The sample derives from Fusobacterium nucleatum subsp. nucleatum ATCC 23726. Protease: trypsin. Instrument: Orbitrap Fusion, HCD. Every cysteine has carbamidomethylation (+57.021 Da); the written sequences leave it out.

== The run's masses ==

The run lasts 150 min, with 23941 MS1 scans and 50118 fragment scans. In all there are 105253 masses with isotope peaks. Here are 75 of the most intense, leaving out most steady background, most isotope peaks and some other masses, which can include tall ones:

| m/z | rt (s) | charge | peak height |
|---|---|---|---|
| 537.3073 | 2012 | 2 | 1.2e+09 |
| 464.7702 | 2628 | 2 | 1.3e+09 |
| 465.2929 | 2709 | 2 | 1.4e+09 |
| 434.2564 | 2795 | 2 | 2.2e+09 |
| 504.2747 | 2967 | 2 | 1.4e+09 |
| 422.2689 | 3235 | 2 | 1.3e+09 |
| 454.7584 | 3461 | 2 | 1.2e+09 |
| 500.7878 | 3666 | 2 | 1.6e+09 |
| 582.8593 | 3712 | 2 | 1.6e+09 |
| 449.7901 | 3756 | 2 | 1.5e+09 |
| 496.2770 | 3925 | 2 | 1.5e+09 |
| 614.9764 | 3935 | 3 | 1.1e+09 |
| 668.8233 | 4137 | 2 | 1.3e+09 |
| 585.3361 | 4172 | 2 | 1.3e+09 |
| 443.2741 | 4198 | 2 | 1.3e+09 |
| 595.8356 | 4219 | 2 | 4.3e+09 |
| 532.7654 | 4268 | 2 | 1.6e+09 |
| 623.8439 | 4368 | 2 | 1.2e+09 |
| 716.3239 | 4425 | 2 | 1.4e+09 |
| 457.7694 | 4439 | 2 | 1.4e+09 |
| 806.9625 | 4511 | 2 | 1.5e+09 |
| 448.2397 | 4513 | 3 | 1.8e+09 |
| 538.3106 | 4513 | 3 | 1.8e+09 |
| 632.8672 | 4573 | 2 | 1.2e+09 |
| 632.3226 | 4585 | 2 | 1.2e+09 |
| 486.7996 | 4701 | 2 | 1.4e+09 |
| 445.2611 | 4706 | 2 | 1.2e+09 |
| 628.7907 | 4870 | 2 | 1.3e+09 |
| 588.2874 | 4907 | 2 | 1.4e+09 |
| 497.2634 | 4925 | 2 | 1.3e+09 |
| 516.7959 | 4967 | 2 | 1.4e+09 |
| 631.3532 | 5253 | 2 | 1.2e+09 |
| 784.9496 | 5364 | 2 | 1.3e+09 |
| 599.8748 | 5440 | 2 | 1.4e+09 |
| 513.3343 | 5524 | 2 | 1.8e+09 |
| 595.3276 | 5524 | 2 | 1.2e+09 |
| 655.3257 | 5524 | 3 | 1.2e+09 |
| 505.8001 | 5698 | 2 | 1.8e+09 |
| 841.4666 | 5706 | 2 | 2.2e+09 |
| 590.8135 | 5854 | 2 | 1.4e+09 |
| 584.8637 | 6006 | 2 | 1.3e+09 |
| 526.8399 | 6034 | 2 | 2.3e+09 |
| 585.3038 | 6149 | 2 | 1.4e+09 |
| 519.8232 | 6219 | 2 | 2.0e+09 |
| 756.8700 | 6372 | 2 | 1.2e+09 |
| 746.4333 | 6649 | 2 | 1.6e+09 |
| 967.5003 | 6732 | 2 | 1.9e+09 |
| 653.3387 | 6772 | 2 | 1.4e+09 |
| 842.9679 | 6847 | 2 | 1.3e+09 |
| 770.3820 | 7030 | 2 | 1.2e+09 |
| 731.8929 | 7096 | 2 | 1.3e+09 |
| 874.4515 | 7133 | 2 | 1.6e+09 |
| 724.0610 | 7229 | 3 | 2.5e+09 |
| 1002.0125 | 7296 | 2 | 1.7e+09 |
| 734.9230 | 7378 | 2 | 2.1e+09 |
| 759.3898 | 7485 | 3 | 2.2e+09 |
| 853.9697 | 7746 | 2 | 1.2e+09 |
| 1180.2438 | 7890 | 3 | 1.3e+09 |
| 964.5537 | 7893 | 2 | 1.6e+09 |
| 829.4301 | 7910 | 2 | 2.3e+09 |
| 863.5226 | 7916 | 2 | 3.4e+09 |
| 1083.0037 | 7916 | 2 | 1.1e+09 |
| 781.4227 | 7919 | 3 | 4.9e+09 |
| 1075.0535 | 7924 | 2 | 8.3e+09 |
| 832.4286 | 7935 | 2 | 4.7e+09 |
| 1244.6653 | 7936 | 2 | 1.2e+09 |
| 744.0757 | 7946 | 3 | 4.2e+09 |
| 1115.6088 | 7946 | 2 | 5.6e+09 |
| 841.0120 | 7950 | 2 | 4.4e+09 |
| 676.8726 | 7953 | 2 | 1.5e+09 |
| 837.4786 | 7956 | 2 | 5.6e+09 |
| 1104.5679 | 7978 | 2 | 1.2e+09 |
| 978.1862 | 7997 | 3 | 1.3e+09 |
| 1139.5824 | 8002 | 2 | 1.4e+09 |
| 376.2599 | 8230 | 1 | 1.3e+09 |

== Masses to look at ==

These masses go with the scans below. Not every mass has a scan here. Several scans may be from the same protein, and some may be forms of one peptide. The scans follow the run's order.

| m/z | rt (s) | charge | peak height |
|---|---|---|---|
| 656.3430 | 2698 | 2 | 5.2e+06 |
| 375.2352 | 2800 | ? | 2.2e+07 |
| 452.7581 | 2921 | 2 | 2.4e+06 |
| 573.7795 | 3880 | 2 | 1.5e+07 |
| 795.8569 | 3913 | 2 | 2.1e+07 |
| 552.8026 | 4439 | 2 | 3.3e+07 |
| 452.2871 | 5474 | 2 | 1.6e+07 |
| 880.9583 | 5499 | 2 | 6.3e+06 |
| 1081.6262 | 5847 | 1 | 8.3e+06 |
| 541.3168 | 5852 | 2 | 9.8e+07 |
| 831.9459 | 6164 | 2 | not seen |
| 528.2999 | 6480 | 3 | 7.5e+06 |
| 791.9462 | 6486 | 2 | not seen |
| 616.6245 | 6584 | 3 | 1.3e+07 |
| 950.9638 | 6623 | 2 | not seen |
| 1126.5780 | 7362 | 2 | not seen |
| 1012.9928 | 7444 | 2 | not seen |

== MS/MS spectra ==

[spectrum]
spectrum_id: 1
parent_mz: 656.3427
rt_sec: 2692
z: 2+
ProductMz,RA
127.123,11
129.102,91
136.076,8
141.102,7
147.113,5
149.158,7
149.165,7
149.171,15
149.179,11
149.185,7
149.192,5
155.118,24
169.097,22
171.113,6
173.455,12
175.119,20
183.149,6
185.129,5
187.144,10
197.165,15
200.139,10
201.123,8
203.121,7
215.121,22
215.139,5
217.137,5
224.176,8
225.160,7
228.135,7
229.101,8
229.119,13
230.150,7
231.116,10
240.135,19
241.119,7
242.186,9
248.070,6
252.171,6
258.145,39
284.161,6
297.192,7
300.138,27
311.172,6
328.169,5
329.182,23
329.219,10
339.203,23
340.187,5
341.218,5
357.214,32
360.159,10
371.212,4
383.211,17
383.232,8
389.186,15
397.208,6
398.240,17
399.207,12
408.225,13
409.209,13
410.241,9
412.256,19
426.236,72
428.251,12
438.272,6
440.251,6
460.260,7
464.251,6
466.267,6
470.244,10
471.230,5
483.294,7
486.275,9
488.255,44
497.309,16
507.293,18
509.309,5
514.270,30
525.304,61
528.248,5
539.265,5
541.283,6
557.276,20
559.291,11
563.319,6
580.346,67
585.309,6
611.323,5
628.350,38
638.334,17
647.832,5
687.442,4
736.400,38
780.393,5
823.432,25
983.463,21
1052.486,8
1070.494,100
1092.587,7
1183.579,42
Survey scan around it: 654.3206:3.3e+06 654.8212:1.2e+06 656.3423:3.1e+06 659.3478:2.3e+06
Assignment: KLSCSPTTVYR - very strong
From: YheO-like protein (HMPREF0397_1801, D5RF16)
Annotation:
m/z 1070.494: y9
m/z 1183.579: y10
m/z 736.400: y6
m/z 823.432: y7
m/z 983.463: y8
m/z 175.119: y1
m/z 329.219: b3
m/z 242.186: b2
m/z 1052.486: y9-18
m/z 224.176: b2-18
m/z 136.076: immonium Y
m/z 225.160: b2-17
m/z 311.172: y5-18(2+)
m/z 328.169: b6-18(2+)
m/z 647.832: precursor-17(2+)

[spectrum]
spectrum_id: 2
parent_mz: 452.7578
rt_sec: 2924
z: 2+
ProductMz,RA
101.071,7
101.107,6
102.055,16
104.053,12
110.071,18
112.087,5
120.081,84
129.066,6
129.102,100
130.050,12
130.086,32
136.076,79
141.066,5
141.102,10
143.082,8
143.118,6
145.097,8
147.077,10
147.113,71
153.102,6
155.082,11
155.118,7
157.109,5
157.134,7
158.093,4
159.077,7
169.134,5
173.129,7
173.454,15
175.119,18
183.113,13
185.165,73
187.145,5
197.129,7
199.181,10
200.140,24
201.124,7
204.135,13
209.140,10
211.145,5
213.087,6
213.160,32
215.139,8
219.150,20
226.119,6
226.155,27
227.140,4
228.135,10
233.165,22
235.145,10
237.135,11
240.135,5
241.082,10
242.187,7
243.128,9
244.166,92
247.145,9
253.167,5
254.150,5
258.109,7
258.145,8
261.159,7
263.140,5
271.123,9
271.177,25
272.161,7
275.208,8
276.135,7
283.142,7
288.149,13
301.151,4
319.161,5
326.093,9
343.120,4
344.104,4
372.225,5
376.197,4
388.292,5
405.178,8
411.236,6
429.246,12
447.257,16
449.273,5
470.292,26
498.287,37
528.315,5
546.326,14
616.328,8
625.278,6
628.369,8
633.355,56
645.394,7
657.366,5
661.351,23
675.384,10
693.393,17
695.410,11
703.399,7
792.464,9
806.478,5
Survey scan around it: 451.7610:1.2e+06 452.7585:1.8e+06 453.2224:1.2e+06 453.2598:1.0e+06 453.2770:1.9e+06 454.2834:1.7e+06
Assignment: RMPLYPK - weak
From: FAD-dependent protein C-terminal domain-containing protein (HMPREF0397_1580, D5REE5), if the peptide is right
Annotation:
m/z 129.102: y1-18
m/z 244.166: y2
m/z 136.076: immonium Y
m/z 147.113: y1
m/z 633.355: a5
m/z 498.287: b4
m/z 130.086: y1-17
m/z 226.155: y2-18
m/z 470.292: a4
m/z 661.351: b5
m/z 288.149: b2
m/z 104.053: immonium M
m/z 271.123: b2-17
m/z 101.107: immonium K
m/z 112.087: immonium R-17
m/z 227.140: y2-17

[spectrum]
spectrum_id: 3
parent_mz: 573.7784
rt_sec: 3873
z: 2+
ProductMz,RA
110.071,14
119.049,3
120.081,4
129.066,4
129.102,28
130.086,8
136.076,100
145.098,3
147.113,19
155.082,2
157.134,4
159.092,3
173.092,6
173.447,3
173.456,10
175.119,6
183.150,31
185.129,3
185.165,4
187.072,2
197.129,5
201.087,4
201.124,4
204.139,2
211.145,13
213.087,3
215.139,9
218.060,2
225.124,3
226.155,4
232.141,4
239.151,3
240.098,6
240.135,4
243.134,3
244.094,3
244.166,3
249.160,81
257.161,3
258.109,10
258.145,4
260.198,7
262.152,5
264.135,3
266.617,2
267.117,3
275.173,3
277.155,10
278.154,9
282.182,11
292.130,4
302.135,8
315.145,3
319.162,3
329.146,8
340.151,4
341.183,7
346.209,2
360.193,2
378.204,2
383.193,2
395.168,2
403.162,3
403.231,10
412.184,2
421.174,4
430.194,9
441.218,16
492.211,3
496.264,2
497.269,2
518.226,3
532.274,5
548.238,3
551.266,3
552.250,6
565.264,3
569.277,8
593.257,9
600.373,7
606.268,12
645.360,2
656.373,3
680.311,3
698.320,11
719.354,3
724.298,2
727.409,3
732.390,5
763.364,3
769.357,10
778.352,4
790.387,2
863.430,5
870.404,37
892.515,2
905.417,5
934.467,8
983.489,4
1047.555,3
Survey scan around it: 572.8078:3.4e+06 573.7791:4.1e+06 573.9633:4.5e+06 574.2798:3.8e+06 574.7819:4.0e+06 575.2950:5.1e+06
Assignment: YITAEQYMK - very strong
From: Uncharacterized protein (HMPREF0397_0561, D5RBH6)
Annotation:
m/z 136.076: immonium Y
m/z 249.160: a2
m/z 870.404: y7
m/z 129.102: y1-18
m/z 147.113: y1
m/z 441.218: y3
m/z 698.320: y5
m/z 258.109: EQ internal
m/z 769.357: y6
m/z 277.155: b2
m/z 430.194: TAEQ internal
m/z 215.139: IT internal
m/z 278.154: y2
m/z 329.146: AEQ internal
m/z 130.086: y1-17
m/z 569.277: y4
m/z 302.135: TAE internal
m/z 173.092: TA internal
m/z 552.250: y4-17
m/z 240.098: EQ-18 internal
m/z 197.129: IT-18 internal
m/z 292.130: QY internal
m/z 421.174: EQY internal
m/z 983.489: y8
m/z 201.087: AE internal
m/z 565.264: precursor-17(2+)
m/z 551.266: y4-18
m/z 403.162: EQY-18 internal
m/z 145.098: TA-28 internal
m/z 680.311: y5-18
m/z 264.135: QY-28 internal
m/z 492.211: AEQY internal
m/z 155.082: TA-18 internal
m/z 360.193: b3-18
m/z 378.204: b3
Another precursor seems to contribute: EIDALGGEMGR [z=2] - y1 175.119, y2 232.141, b2 243.134, y6 606.268, y7 719.354, y8 790.387, y9 905.417

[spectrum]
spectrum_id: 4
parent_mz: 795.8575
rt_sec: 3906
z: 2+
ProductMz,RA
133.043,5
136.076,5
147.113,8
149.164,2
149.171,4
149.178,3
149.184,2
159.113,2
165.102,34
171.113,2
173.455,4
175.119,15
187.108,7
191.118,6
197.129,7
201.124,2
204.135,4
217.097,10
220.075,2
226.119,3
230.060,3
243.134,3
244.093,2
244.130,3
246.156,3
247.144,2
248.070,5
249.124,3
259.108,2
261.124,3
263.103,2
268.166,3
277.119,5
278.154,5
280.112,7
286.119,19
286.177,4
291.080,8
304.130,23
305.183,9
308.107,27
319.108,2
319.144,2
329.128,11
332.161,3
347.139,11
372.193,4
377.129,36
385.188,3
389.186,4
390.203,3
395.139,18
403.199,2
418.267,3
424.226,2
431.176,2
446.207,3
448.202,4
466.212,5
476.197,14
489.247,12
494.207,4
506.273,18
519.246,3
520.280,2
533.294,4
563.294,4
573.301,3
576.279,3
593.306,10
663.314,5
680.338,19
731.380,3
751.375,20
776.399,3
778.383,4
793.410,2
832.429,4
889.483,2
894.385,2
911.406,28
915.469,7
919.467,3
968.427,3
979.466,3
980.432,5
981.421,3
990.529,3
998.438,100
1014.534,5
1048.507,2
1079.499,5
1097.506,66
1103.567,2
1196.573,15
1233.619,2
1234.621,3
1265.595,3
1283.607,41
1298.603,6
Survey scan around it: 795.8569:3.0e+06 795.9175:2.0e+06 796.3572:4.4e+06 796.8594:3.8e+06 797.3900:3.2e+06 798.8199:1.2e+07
Assignment: FCSVVSCASSPYAR - very strong
From: Adenosylcobinamide-GDP ribazoletransferase (cobS, Q8R666)
Annotation:
m/z 998.438: y9
m/z 1097.506: y10
m/z 1283.607: y12
m/z 377.129: b3-18
m/z 911.406: y8
m/z 308.107: b2
m/z 751.375: y7
m/z 680.338: y6
m/z 506.273: y4
m/z 395.139: b3
m/z 175.119: y1
m/z 1196.573: y11
m/z 476.197: b4-18
m/z 489.247: y4-17
m/z 347.139: CSV internal
m/z 329.128: CSV-18 internal
m/z 593.306: y5
m/z 280.112: a2
m/z 187.108: SV internal
m/z 663.314: y6-17
m/z 136.076: immonium Y
m/z 248.070: CS internal
m/z 133.043: immonium C(cam)
m/z 1079.499: y10-18
m/z 466.212: a4
m/z 980.432: y9-18
m/z 286.177: SVV internal
m/z 494.207: b4
m/z 246.156: y2
m/z 261.124: PY internal
m/z 446.207: CSVV internal
m/z 1265.595: y12-18
m/z 576.279: y5-17
m/z 268.166: SVV-18 internal
m/z 230.060: CS-18 internal
m/z 332.161: PYA internal
m/z 220.075: CS-28 internal
m/z 894.385: y8-17
m/z 159.113: SV-28 internal
m/z 319.108: SCA internal
Another precursor seems to contribute: IDKNETLICENLK [z=2] - y1 147.113, y6 776.399, y7 889.483, y8 990.529, y10 1233.619

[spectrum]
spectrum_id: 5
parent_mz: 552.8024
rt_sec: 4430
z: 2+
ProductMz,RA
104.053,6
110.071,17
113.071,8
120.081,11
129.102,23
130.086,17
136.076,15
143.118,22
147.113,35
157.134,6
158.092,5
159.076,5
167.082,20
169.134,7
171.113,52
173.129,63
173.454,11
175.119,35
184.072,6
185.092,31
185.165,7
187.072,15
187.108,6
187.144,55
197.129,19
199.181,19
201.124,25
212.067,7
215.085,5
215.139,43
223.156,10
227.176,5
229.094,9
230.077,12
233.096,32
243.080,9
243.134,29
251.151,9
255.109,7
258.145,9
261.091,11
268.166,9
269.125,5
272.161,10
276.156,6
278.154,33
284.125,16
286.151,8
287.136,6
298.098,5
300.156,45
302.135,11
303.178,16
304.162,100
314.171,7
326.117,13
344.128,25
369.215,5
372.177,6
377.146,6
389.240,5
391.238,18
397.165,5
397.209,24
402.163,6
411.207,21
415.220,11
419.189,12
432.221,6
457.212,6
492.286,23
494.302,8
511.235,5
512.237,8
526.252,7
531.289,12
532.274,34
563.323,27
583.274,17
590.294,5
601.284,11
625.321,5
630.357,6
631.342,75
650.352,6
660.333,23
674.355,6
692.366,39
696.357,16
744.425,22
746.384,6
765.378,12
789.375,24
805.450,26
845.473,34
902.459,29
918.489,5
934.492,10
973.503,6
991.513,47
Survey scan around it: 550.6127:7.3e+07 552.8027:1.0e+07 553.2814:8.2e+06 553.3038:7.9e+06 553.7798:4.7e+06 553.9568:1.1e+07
Assignment: IGEIEATIMK - very strong
From: Uncharacterized protein (HMPREF0397_0561, D5RBH6)
Annotation:
m/z 171.113: b2
m/z 991.513: y9
m/z 300.156: b3
m/z 692.366: y6
m/z 147.113: y1
m/z 278.154: y2
m/z 563.323: y5
m/z 805.450: y7
m/z 129.102: y1-18
m/z 492.286: y4
m/z 143.118: a2
m/z 391.238: y3
m/z 130.086: y1-17
m/z 696.357: b7-18
m/z 284.125: EAT-18 internal
m/z 415.220: IEAT internal
m/z 302.135: EAT internal
m/z 934.492: y8
m/z 272.161: a3
m/z 314.171: IEA internal
m/z 973.503: y9-18
m/z 104.053: immonium M
m/z 372.177: EIE internal
m/z 674.355: y6-18
Another precursor seems to contribute: EMTIVLDER [z=2] - y1 175.119, b2 261.091, y2 304.162, y3 419.189, y4 532.274, y5 631.342, y6 744.425, y7 845.473

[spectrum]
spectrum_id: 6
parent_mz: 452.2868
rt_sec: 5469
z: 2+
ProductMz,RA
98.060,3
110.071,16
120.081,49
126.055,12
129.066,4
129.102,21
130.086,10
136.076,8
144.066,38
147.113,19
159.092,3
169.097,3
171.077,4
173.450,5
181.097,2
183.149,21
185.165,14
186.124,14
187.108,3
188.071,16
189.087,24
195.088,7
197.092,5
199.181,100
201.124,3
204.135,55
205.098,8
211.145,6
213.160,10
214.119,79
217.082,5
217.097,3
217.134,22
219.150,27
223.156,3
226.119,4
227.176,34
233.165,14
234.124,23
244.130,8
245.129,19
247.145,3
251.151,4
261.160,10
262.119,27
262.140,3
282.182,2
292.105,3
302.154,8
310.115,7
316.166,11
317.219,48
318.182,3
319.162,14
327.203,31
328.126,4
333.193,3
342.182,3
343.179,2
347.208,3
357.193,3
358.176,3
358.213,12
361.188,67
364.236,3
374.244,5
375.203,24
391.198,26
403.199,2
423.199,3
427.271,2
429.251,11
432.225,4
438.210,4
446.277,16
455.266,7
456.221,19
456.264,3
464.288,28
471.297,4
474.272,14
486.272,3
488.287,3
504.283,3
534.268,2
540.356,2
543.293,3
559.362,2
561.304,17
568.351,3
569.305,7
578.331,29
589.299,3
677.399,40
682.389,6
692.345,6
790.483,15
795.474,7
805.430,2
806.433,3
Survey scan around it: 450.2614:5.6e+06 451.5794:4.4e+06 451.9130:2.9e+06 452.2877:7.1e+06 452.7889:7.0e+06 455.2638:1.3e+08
Assignment: ILVNFLGK - very strong
From: YheO-like protein (HMPREF0397_1801, D5RF16)
Annotation:
m/z 199.181: a2
m/z 361.188: VNF internal
m/z 204.135: y2
m/z 120.081: immonium F
m/z 317.219: y3
m/z 677.399: y6
m/z 227.176: b2
m/z 327.203: LVN internal
m/z 578.331: y5
m/z 464.288: y4
m/z 375.203: NFL internal
m/z 129.102: y1-18
m/z 147.113: y1
m/z 561.304: y5-17
m/z 446.277: y4-18
m/z 790.483: y7
m/z 474.272: LVNF internal
m/z 186.124: y2-18
m/z 130.086: y1-17
m/z 432.225: NFLG internal
m/z 318.182: FLG internal
m/z 187.108: y2-17
Another precursor seems to contribute: DTPPFLLLHGDK [z=3] - b2 217.082, y2 262.140, y3 319.162, y4 456.221, y5 569.305, y6 682.389, y7 795.474

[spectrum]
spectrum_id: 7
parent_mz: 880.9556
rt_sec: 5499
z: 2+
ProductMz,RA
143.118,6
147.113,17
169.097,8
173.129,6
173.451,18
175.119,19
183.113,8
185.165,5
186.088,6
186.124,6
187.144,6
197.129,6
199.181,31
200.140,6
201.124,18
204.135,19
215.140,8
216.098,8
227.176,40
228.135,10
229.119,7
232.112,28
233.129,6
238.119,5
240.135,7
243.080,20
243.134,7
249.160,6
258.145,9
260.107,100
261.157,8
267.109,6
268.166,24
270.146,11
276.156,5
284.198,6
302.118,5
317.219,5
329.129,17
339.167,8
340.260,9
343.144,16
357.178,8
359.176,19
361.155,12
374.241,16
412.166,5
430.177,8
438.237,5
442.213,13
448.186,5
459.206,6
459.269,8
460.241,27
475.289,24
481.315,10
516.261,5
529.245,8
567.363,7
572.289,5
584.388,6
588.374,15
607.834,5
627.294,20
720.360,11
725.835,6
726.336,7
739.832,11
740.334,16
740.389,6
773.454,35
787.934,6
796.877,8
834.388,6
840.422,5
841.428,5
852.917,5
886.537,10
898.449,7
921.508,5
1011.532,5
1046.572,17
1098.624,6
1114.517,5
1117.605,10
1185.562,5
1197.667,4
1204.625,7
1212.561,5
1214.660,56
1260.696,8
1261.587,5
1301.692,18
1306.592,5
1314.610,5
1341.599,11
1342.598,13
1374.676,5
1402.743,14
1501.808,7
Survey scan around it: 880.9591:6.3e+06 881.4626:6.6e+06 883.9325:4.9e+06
Assignment: VCVTSPACIGQITGLGK - very strong
From: 3-dehydroquinate dehydratase (aroQ, Q8RH64)
Annotation:
m/z 260.107: b2
m/z 1214.660: y12
m/z 773.454: y8
m/z 232.112: a2
m/z 475.289: y5
m/z 627.294: PACIGQ internal
m/z 359.176: b3
m/z 204.135: y2
m/z 1301.692: y13
m/z 329.129: PAC internal
m/z 1046.572: y10
m/z 147.113: y1
m/z 374.241: y4
m/z 343.144: CVT-18 internal
m/z 588.374: y6
m/z 1402.743: y14
m/z 442.213: b4-18
m/z 361.155: CVT internal
m/z 886.537: y9
m/z 1117.605: y11
m/z 228.135: GLG internal
m/z 529.245: b5-18
m/z 357.178: TSPA internal
m/z 1501.808: y15
m/z 459.206: CIGQ internal
m/z 186.124: y2-18
m/z 607.834: y12(2+)
m/z 317.219: y3
m/z 448.186: CVTS internal
Another precursor seems to contribute: ENNNNRQWGVEHILIVPYPSEK [z=3] - y2 276.156, y4 460.241, y6 720.360, b10 1212.561, b11 1341.599

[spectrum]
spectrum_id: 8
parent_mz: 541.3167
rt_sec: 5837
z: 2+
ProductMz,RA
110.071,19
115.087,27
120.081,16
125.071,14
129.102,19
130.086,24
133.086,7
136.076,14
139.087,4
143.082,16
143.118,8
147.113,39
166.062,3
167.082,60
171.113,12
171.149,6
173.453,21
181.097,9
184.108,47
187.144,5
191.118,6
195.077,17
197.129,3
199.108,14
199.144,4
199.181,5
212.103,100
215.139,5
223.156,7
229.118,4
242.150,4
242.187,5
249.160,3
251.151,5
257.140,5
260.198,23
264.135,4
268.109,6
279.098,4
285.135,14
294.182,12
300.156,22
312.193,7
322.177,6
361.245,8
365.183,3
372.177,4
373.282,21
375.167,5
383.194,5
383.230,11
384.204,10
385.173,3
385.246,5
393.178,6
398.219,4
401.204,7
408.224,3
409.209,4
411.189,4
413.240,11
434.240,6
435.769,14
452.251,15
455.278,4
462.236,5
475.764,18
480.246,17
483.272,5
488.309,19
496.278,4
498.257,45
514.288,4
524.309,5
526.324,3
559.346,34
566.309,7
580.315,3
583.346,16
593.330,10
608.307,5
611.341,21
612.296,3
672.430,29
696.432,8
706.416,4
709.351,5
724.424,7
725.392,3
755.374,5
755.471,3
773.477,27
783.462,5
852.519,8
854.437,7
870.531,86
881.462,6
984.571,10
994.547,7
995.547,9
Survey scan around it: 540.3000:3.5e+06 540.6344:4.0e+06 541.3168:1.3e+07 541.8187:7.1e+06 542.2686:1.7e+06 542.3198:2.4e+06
Assignment: PNPTLADLLK - strong
Annotation:
m/z 212.103: b2
m/z 870.531: y8
m/z 184.108: a2
m/z 498.257: PTLAD internal
m/z 147.113: y1
m/z 559.346: y5
m/z 672.430: y6
m/z 773.477: y7
m/z 130.086: y1-17
m/z 260.198: y2
m/z 300.156: LAD internal
m/z 611.341: PTLADL internal
m/z 373.282: y3
m/z 129.102: y1-18
m/z 488.309: y4
m/z 195.077: b2-17
m/z 435.769: y8(2+)
m/z 199.108: PT internal
m/z 294.182: PTL-18 internal
m/z 171.113: PT-28 internal
m/z 383.230: PTLA internal
m/z 413.240: LADL internal
m/z 984.571: y9
m/z 181.097: PT-18 internal
m/z 852.519: y8-18
m/z 312.193: PTL internal
m/z 401.204: TLAD internal
m/z 393.178: b4-17
m/z 187.144: TL-28 internal
m/z 215.139: TL internal
m/z 242.187: y2-18
m/z 709.351: b7
m/z 229.118: DL internal
m/z 197.129: TL-18 internal
m/z 755.471: y7-18
Another precursor seems to contribute: AAVVFHIEEVYTLK [z=3] - b2 143.082, b3 242.150, y3 361.245, y4 524.309, y7 881.462, y8 994.547

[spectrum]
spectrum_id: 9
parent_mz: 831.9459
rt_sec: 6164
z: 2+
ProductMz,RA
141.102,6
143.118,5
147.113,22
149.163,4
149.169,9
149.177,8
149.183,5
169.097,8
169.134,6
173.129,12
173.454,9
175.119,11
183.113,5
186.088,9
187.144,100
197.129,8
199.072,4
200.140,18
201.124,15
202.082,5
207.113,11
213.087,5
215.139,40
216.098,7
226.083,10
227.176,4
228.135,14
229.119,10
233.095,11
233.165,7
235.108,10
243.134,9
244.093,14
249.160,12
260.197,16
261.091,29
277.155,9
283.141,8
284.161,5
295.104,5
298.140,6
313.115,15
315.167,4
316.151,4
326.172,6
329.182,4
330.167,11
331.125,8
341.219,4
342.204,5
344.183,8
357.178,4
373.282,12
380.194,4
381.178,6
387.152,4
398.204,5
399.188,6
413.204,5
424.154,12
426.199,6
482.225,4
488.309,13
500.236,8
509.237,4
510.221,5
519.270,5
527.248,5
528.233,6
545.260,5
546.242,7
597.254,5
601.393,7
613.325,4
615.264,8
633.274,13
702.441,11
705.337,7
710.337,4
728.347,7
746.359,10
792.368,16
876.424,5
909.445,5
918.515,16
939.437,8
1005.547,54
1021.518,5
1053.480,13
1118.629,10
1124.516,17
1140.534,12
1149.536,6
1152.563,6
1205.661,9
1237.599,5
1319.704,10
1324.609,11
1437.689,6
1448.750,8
Assignment: TLENSISSETLDILK - very strong
From: YheO-like protein (HMPREF0397_1801, D5RF16)
Annotation:
m/z 187.144: a2
m/z 1005.547: y9
m/z 215.139: b2
m/z 147.113: y1
m/z 260.197: y2
m/z 918.515: y8
m/z 313.115: ENS-18 internal
m/z 488.309: y4
m/z 373.282: y3
m/z 702.441: y6
m/z 330.167: TLD internal
m/z 1319.704: y12
m/z 1118.629: y10
m/z 1205.661: y11
m/z 331.125: ENS internal
m/z 344.183: b3
m/z 197.129: b2-18
m/z 1448.750: y13
m/z 601.393: y5
m/z 728.347: b7-17
m/z 528.233: b5-17
m/z 326.172: b3-18
m/z 545.260: b5
m/z 527.248: b5-18
m/z 342.204: LDI internal
m/z 315.167: NSI internal
m/z 357.178: LEN internal

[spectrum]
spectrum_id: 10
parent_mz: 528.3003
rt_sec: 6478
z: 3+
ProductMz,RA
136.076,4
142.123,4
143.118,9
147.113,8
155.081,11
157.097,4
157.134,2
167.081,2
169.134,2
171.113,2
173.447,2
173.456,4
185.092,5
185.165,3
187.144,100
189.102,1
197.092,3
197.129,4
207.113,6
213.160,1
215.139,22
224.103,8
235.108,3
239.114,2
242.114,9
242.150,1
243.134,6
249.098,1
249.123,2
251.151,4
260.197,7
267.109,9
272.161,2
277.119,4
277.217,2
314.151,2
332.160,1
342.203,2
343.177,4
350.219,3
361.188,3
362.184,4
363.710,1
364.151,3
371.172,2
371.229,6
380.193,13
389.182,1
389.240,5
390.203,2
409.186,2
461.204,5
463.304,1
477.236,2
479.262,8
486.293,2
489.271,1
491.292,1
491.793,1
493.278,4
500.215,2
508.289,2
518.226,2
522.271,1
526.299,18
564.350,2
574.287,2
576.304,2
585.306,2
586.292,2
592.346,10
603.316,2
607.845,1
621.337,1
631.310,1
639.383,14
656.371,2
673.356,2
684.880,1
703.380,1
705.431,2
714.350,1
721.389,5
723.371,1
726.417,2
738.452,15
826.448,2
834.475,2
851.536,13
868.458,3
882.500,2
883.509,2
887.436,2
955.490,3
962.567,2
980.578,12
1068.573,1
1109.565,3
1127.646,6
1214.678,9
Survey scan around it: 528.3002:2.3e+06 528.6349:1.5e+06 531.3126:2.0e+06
Assignment: TLGPSFEIVLHEIK - very strong
From: YheO-like protein (HMPREF0397_1801, D5RF16)
Annotation:
m/z 187.144: a2
m/z 215.139: b2
m/z 526.299: y4
m/z 738.452: y6
m/z 639.383: y5
m/z 851.536: y7
m/z 380.193: LHE internal
m/z 980.578: y8
m/z 155.081: GP internal
m/z 1214.678: y10
m/z 143.118: LG-28 internal
m/z 242.114: GPS internal
m/z 267.109: HE internal
m/z 147.113: y1
m/z 479.262: VLHE internal
m/z 224.103: GPS-18 internal
m/z 260.197: y2
m/z 243.134: EI internal
m/z 207.113: SF-28 internal
m/z 1127.646: y9
m/z 371.229: y3-18
m/z 185.092: PS internal
m/z 461.204: PSFE internal
m/z 389.240: y3
m/z 277.119: FE internal
m/z 197.129: b2-18
m/z 251.151: LH internal
m/z 362.184: LHE-18 internal
m/z 157.097: PS-28 internal
m/z 493.278: LHEI internal
m/z 235.108: SF internal
m/z 350.219: VLH internal
m/z 364.151: SFE internal
m/z 185.165: IV-28 internal
m/z 962.567: y8-18
m/z 574.287: PSFEI internal
m/z 272.161: b3
m/z 390.203: FEI internal
m/z 314.151: PSF-18 internal
m/z 342.203: EIV internal
m/z 171.113: LG internal
m/z 249.123: FE-28 internal
m/z 585.306: b6-18
m/z 477.236: SFEI internal
m/z 603.316: b6
m/z 508.289: y4-18
m/z 673.356: PSFEIV internal
m/z 167.081: PS-18 internal
m/z 656.371: y11(2+)
m/z 239.114: HE-28 internal
m/z 249.098: HE-18 internal
m/z 607.845: y10(2+)
m/z 213.160: IV internal
m/z 714.350: b7-18
m/z 684.880: y12(2+)
m/z 389.182: GPSF internal
m/z 489.271: FEIV internal
m/z 332.160: PSF internal
m/z 463.304: IVLH internal

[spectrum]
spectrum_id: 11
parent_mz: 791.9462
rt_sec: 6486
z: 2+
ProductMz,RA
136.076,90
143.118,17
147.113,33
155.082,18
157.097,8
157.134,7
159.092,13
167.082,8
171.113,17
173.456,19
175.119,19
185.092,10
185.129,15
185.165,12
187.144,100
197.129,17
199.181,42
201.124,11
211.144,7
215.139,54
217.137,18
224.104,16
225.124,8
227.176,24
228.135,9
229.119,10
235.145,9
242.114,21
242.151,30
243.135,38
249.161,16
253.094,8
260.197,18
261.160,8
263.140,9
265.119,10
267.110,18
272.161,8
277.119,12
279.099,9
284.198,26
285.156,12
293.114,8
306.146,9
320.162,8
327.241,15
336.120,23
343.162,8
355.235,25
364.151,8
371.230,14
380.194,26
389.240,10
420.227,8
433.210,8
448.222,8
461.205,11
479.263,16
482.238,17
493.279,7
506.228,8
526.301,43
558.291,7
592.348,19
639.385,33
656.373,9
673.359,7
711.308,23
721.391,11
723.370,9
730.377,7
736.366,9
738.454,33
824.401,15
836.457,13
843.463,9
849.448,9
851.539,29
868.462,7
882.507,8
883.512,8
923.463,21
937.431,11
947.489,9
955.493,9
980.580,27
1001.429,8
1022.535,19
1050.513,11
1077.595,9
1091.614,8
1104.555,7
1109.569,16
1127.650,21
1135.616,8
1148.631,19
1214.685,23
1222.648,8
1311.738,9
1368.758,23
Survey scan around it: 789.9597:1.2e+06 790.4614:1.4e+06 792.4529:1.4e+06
Same neutral mass as scan 10, at another charge and at about the same time. Shared peaks include that scan's y4, y5, y6, y7, y8, y9, y10 and y11(2+).
Assignment: TLGPSFEIVLHEIK - very strong
From: YheO-like protein (HMPREF0397_1801, D5RF16)
Annotation:
m/z 187.144: a2
m/z 215.139: b2
m/z 526.301: y4
m/z 147.113: y1
m/z 738.454: y6
m/z 639.385: y5
m/z 851.539: y7
m/z 980.580: y8
m/z 380.194: LHE internal
m/z 1368.758: y12
m/z 1214.685: y10
m/z 242.114: GPS internal
m/z 1127.650: y9
m/z 260.197: y2
m/z 197.129: b2-18
m/z 479.263: VLHE internal
m/z 224.104: GPS-18 internal
m/z 371.230: y3-18
m/z 461.205: PSFE internal
m/z 389.240: y3
m/z 656.373: y11(2+)
m/z 1311.738: y11
m/z 364.151: SFE internal
m/z 272.161: b3
m/z 673.359: PSFEIV internal
m/z 493.279: LHEI internal

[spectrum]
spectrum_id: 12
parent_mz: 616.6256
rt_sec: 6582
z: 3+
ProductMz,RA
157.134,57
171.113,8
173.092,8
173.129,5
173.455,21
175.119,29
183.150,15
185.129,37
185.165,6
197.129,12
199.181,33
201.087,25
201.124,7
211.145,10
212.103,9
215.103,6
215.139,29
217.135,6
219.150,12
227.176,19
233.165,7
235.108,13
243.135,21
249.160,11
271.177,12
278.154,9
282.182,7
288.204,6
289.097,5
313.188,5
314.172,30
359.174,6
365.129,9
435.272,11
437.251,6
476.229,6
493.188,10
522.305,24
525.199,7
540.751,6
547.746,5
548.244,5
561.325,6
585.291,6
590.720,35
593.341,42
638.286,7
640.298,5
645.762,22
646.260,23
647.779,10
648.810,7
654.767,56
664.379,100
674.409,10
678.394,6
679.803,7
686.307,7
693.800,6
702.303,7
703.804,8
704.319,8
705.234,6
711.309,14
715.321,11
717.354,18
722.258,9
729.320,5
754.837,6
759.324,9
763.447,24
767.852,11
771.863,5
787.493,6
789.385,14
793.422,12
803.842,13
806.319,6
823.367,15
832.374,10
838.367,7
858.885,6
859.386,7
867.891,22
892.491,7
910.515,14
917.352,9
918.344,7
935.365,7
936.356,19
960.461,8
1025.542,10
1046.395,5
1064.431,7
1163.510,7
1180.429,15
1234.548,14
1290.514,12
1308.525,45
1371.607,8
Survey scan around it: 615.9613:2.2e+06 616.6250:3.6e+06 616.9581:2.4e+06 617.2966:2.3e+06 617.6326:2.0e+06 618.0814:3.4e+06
Assignment: no confident match

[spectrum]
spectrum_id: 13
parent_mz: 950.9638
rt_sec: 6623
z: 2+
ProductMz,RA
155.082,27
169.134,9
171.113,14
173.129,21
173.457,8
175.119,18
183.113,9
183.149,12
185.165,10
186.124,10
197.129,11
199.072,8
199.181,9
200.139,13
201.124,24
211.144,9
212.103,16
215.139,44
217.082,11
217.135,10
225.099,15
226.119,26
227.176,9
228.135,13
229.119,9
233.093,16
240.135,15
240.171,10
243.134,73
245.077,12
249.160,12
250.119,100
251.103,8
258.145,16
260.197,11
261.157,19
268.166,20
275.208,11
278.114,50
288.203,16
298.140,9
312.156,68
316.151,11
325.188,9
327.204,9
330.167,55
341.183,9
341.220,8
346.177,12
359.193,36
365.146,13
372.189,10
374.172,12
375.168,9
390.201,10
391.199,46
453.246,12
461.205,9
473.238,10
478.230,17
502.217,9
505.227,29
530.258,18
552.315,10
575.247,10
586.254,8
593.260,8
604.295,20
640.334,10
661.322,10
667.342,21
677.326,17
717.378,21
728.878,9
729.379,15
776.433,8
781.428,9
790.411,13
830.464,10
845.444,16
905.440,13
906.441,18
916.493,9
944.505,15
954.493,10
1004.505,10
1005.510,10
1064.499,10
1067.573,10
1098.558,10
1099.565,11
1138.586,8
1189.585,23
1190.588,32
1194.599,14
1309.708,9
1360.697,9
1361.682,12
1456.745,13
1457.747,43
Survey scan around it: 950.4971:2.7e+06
Assignment: NYLSDISYNILVDENK picked at isotope +1 - strong
From: YheO-like protein (HMPREF0397_1801, D5RF16)
Annotation:
m/z 250.119: a2
m/z 278.114: b2
m/z 391.199: b3
m/z 505.227: y4
m/z 717.378: y6
m/z 604.295: y5
m/z 261.157: y2
m/z 478.230: b4
m/z 944.505: y8
m/z 1194.599: y10
m/z 365.146: SYN internal
m/z 374.172: b3-17
m/z 316.151: LSD internal
m/z 575.247: b5-18
m/z 372.189: y3-18
m/z 830.464: y7
m/z 390.201: y3
m/z 298.140: LSD-18 internal
m/z 461.205: b4-17
m/z 341.220: NIL internal
m/z 593.260: b5

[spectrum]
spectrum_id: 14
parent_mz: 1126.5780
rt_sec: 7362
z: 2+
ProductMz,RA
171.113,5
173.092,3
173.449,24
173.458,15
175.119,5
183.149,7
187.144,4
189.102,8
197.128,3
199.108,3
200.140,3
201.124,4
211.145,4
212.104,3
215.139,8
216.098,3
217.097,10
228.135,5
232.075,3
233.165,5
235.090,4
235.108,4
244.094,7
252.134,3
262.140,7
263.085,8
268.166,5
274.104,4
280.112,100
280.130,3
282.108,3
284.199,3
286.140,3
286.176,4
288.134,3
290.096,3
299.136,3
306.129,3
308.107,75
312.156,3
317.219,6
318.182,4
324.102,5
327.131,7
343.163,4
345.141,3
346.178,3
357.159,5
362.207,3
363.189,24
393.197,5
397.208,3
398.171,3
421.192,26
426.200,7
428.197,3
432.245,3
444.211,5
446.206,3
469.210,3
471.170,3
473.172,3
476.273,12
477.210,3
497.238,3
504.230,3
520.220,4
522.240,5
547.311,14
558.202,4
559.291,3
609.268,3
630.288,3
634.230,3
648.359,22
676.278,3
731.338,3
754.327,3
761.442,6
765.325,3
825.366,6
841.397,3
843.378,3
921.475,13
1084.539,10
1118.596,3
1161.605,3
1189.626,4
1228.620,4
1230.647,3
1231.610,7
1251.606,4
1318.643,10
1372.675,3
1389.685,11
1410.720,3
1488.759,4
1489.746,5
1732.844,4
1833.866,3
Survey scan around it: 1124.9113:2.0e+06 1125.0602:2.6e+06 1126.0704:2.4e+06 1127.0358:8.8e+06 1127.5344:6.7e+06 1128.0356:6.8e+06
Assignment: GLFPIGEGAGYAGGIMSAAVDGIK picked at isotope +1 - weak
From: FAD-dependent protein C-terminal domain-containing protein (HMPREF0397_1580, D5REE5), if the peptide is right
Annotation:
m/z 317.219: y3
m/z 171.113: b2
m/z 318.182: b3
m/z 1189.626: y13
m/z 1118.596: y12
m/z 432.245: y4

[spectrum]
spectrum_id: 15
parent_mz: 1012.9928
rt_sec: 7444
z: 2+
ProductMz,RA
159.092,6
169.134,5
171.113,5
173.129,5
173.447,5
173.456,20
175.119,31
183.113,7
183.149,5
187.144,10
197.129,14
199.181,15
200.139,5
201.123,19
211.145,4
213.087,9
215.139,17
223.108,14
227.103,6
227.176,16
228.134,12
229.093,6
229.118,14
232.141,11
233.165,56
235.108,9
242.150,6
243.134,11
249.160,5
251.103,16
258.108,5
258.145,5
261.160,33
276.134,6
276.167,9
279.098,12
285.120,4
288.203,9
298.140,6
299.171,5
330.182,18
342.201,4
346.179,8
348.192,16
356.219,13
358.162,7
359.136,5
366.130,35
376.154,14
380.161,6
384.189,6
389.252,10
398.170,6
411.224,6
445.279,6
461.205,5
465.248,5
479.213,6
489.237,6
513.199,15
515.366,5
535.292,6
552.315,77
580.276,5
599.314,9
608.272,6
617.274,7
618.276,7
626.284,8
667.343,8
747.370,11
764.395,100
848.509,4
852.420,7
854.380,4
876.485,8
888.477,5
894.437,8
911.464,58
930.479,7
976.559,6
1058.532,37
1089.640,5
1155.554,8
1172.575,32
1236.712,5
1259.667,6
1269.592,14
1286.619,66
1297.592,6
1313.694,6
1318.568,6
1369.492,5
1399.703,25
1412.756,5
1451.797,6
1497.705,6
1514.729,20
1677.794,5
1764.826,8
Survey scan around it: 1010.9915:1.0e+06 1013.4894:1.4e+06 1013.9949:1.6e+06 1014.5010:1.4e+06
Assignment: LFSYDINNFFPDYITR - very strong
From: FAD-dependent protein C-terminal domain-containing protein (HMPREF0397_1580, D5REE5)
Annotation:
m/z 764.395: y6
m/z 552.315: y4
m/z 1286.619: y10
m/z 911.464: y7
m/z 233.165: a2
m/z 1058.532: y8
m/z 366.130: SYD internal
m/z 261.160: b2
m/z 1172.575: y9
m/z 175.119: y1
m/z 1399.703: y11
m/z 1514.729: y12
m/z 201.123: DI-28 internal
m/z 330.182: b3-18
m/z 215.139: IT internal
m/z 251.103: SY internal
m/z 348.192: b3
m/z 513.199: FSYD internal
m/z 223.108: SY-28 internal
m/z 1269.592: y10-17
m/z 197.129: IT-18 internal
m/z 229.118: DI internal
m/z 376.154: PDY internal
m/z 279.098: YD internal
m/z 228.134: IN internal
m/z 747.370: y6-17
m/z 389.252: y3
m/z 187.144: IT-28 internal
m/z 276.167: y2
m/z 213.087: PD internal
m/z 235.108: FS internal
m/z 626.284: b5
m/z 1155.554: y9-17
m/z 1764.826: y14
m/z 667.343: y5
m/z 894.437: y7-17
m/z 380.161: FSY-18 internal
m/z 608.272: b5-18
m/z 398.170: FSY internal
m/z 535.292: y4-17
m/z 489.237: PDYI internal
m/z 229.093: NN internal
m/z 479.213: SYDI internal
m/z 1497.705: y12-17
m/z 1677.794: y13
m/z 200.139: IN-28 internal
Another precursor seems to contribute: ESENLNTFLQAFDIVRK [z=2] - y4 515.366, y8 976.559, y9 1089.640, y10 1236.712, y12 1451.797

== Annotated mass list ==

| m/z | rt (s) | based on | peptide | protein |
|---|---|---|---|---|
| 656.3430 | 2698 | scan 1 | KLSCSPTTVYR | YheO-like protein (D5RF16) |
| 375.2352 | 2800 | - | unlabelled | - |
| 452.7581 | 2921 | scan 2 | RMPLYPK (only a guess) | FAD-dependent protein C-terminal domain-containing protein (D5REE5), if the peptide is right |
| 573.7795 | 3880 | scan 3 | YITAEQYMK | Uncharacterized protein (D5RBH6) |
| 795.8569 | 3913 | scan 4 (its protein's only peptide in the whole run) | FCSVVSCASSPYAR | cobS (rests on one peptide) |
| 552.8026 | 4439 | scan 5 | IGEIEATIMK | Uncharacterized protein (D5RBH6) |
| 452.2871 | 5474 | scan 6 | ILVNFLGK | YheO-like protein (D5RF16) |
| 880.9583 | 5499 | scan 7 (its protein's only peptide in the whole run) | VCVTSPACIGQITGLGK | aroQ (rests on one peptide) |
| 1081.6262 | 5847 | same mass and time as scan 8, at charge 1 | PNPTLADLLK | - |
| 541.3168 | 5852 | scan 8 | PNPTLADLLK | - |
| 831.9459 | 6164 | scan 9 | TLENSISSETLDILK | YheO-like protein (D5RF16) |
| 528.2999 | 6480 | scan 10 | TLGPSFEIVLHEIK | YheO-like protein (D5RF16) |
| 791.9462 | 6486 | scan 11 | TLGPSFEIVLHEIK | YheO-like protein (D5RF16) |
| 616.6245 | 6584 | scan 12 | unlabelled | - |
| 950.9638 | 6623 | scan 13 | NYLSDISYNILVDENK picked at isotope +1 | YheO-like protein (D5RF16) |
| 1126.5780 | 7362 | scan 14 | GLFPIGEGAGYAGGIMSAAVDGIK picked at isotope +1 (only a guess) | FAD-dependent protein C-terminal domain-containing protein (D5REE5), if the peptide is right |
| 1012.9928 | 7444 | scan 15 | LFSYDINNFFPDYITR | FAD-dependent protein C-terminal domain-containing protein (D5REE5) |

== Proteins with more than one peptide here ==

- Scans 1, 6, 9, 10, 11 and 13: 5 peptides of YheO-like protein (HMPREF0397_1801, D5RF16). These scans cover residues 11-32, 50-64, 132-147 and 211-221 of its 229 residues.
- Scans 3 and 5: 2 peptides of Uncharacterized protein (HMPREF0397_0561, D5RBH6). These scans cover residues 92-101 and 113-121 of its 132 residues.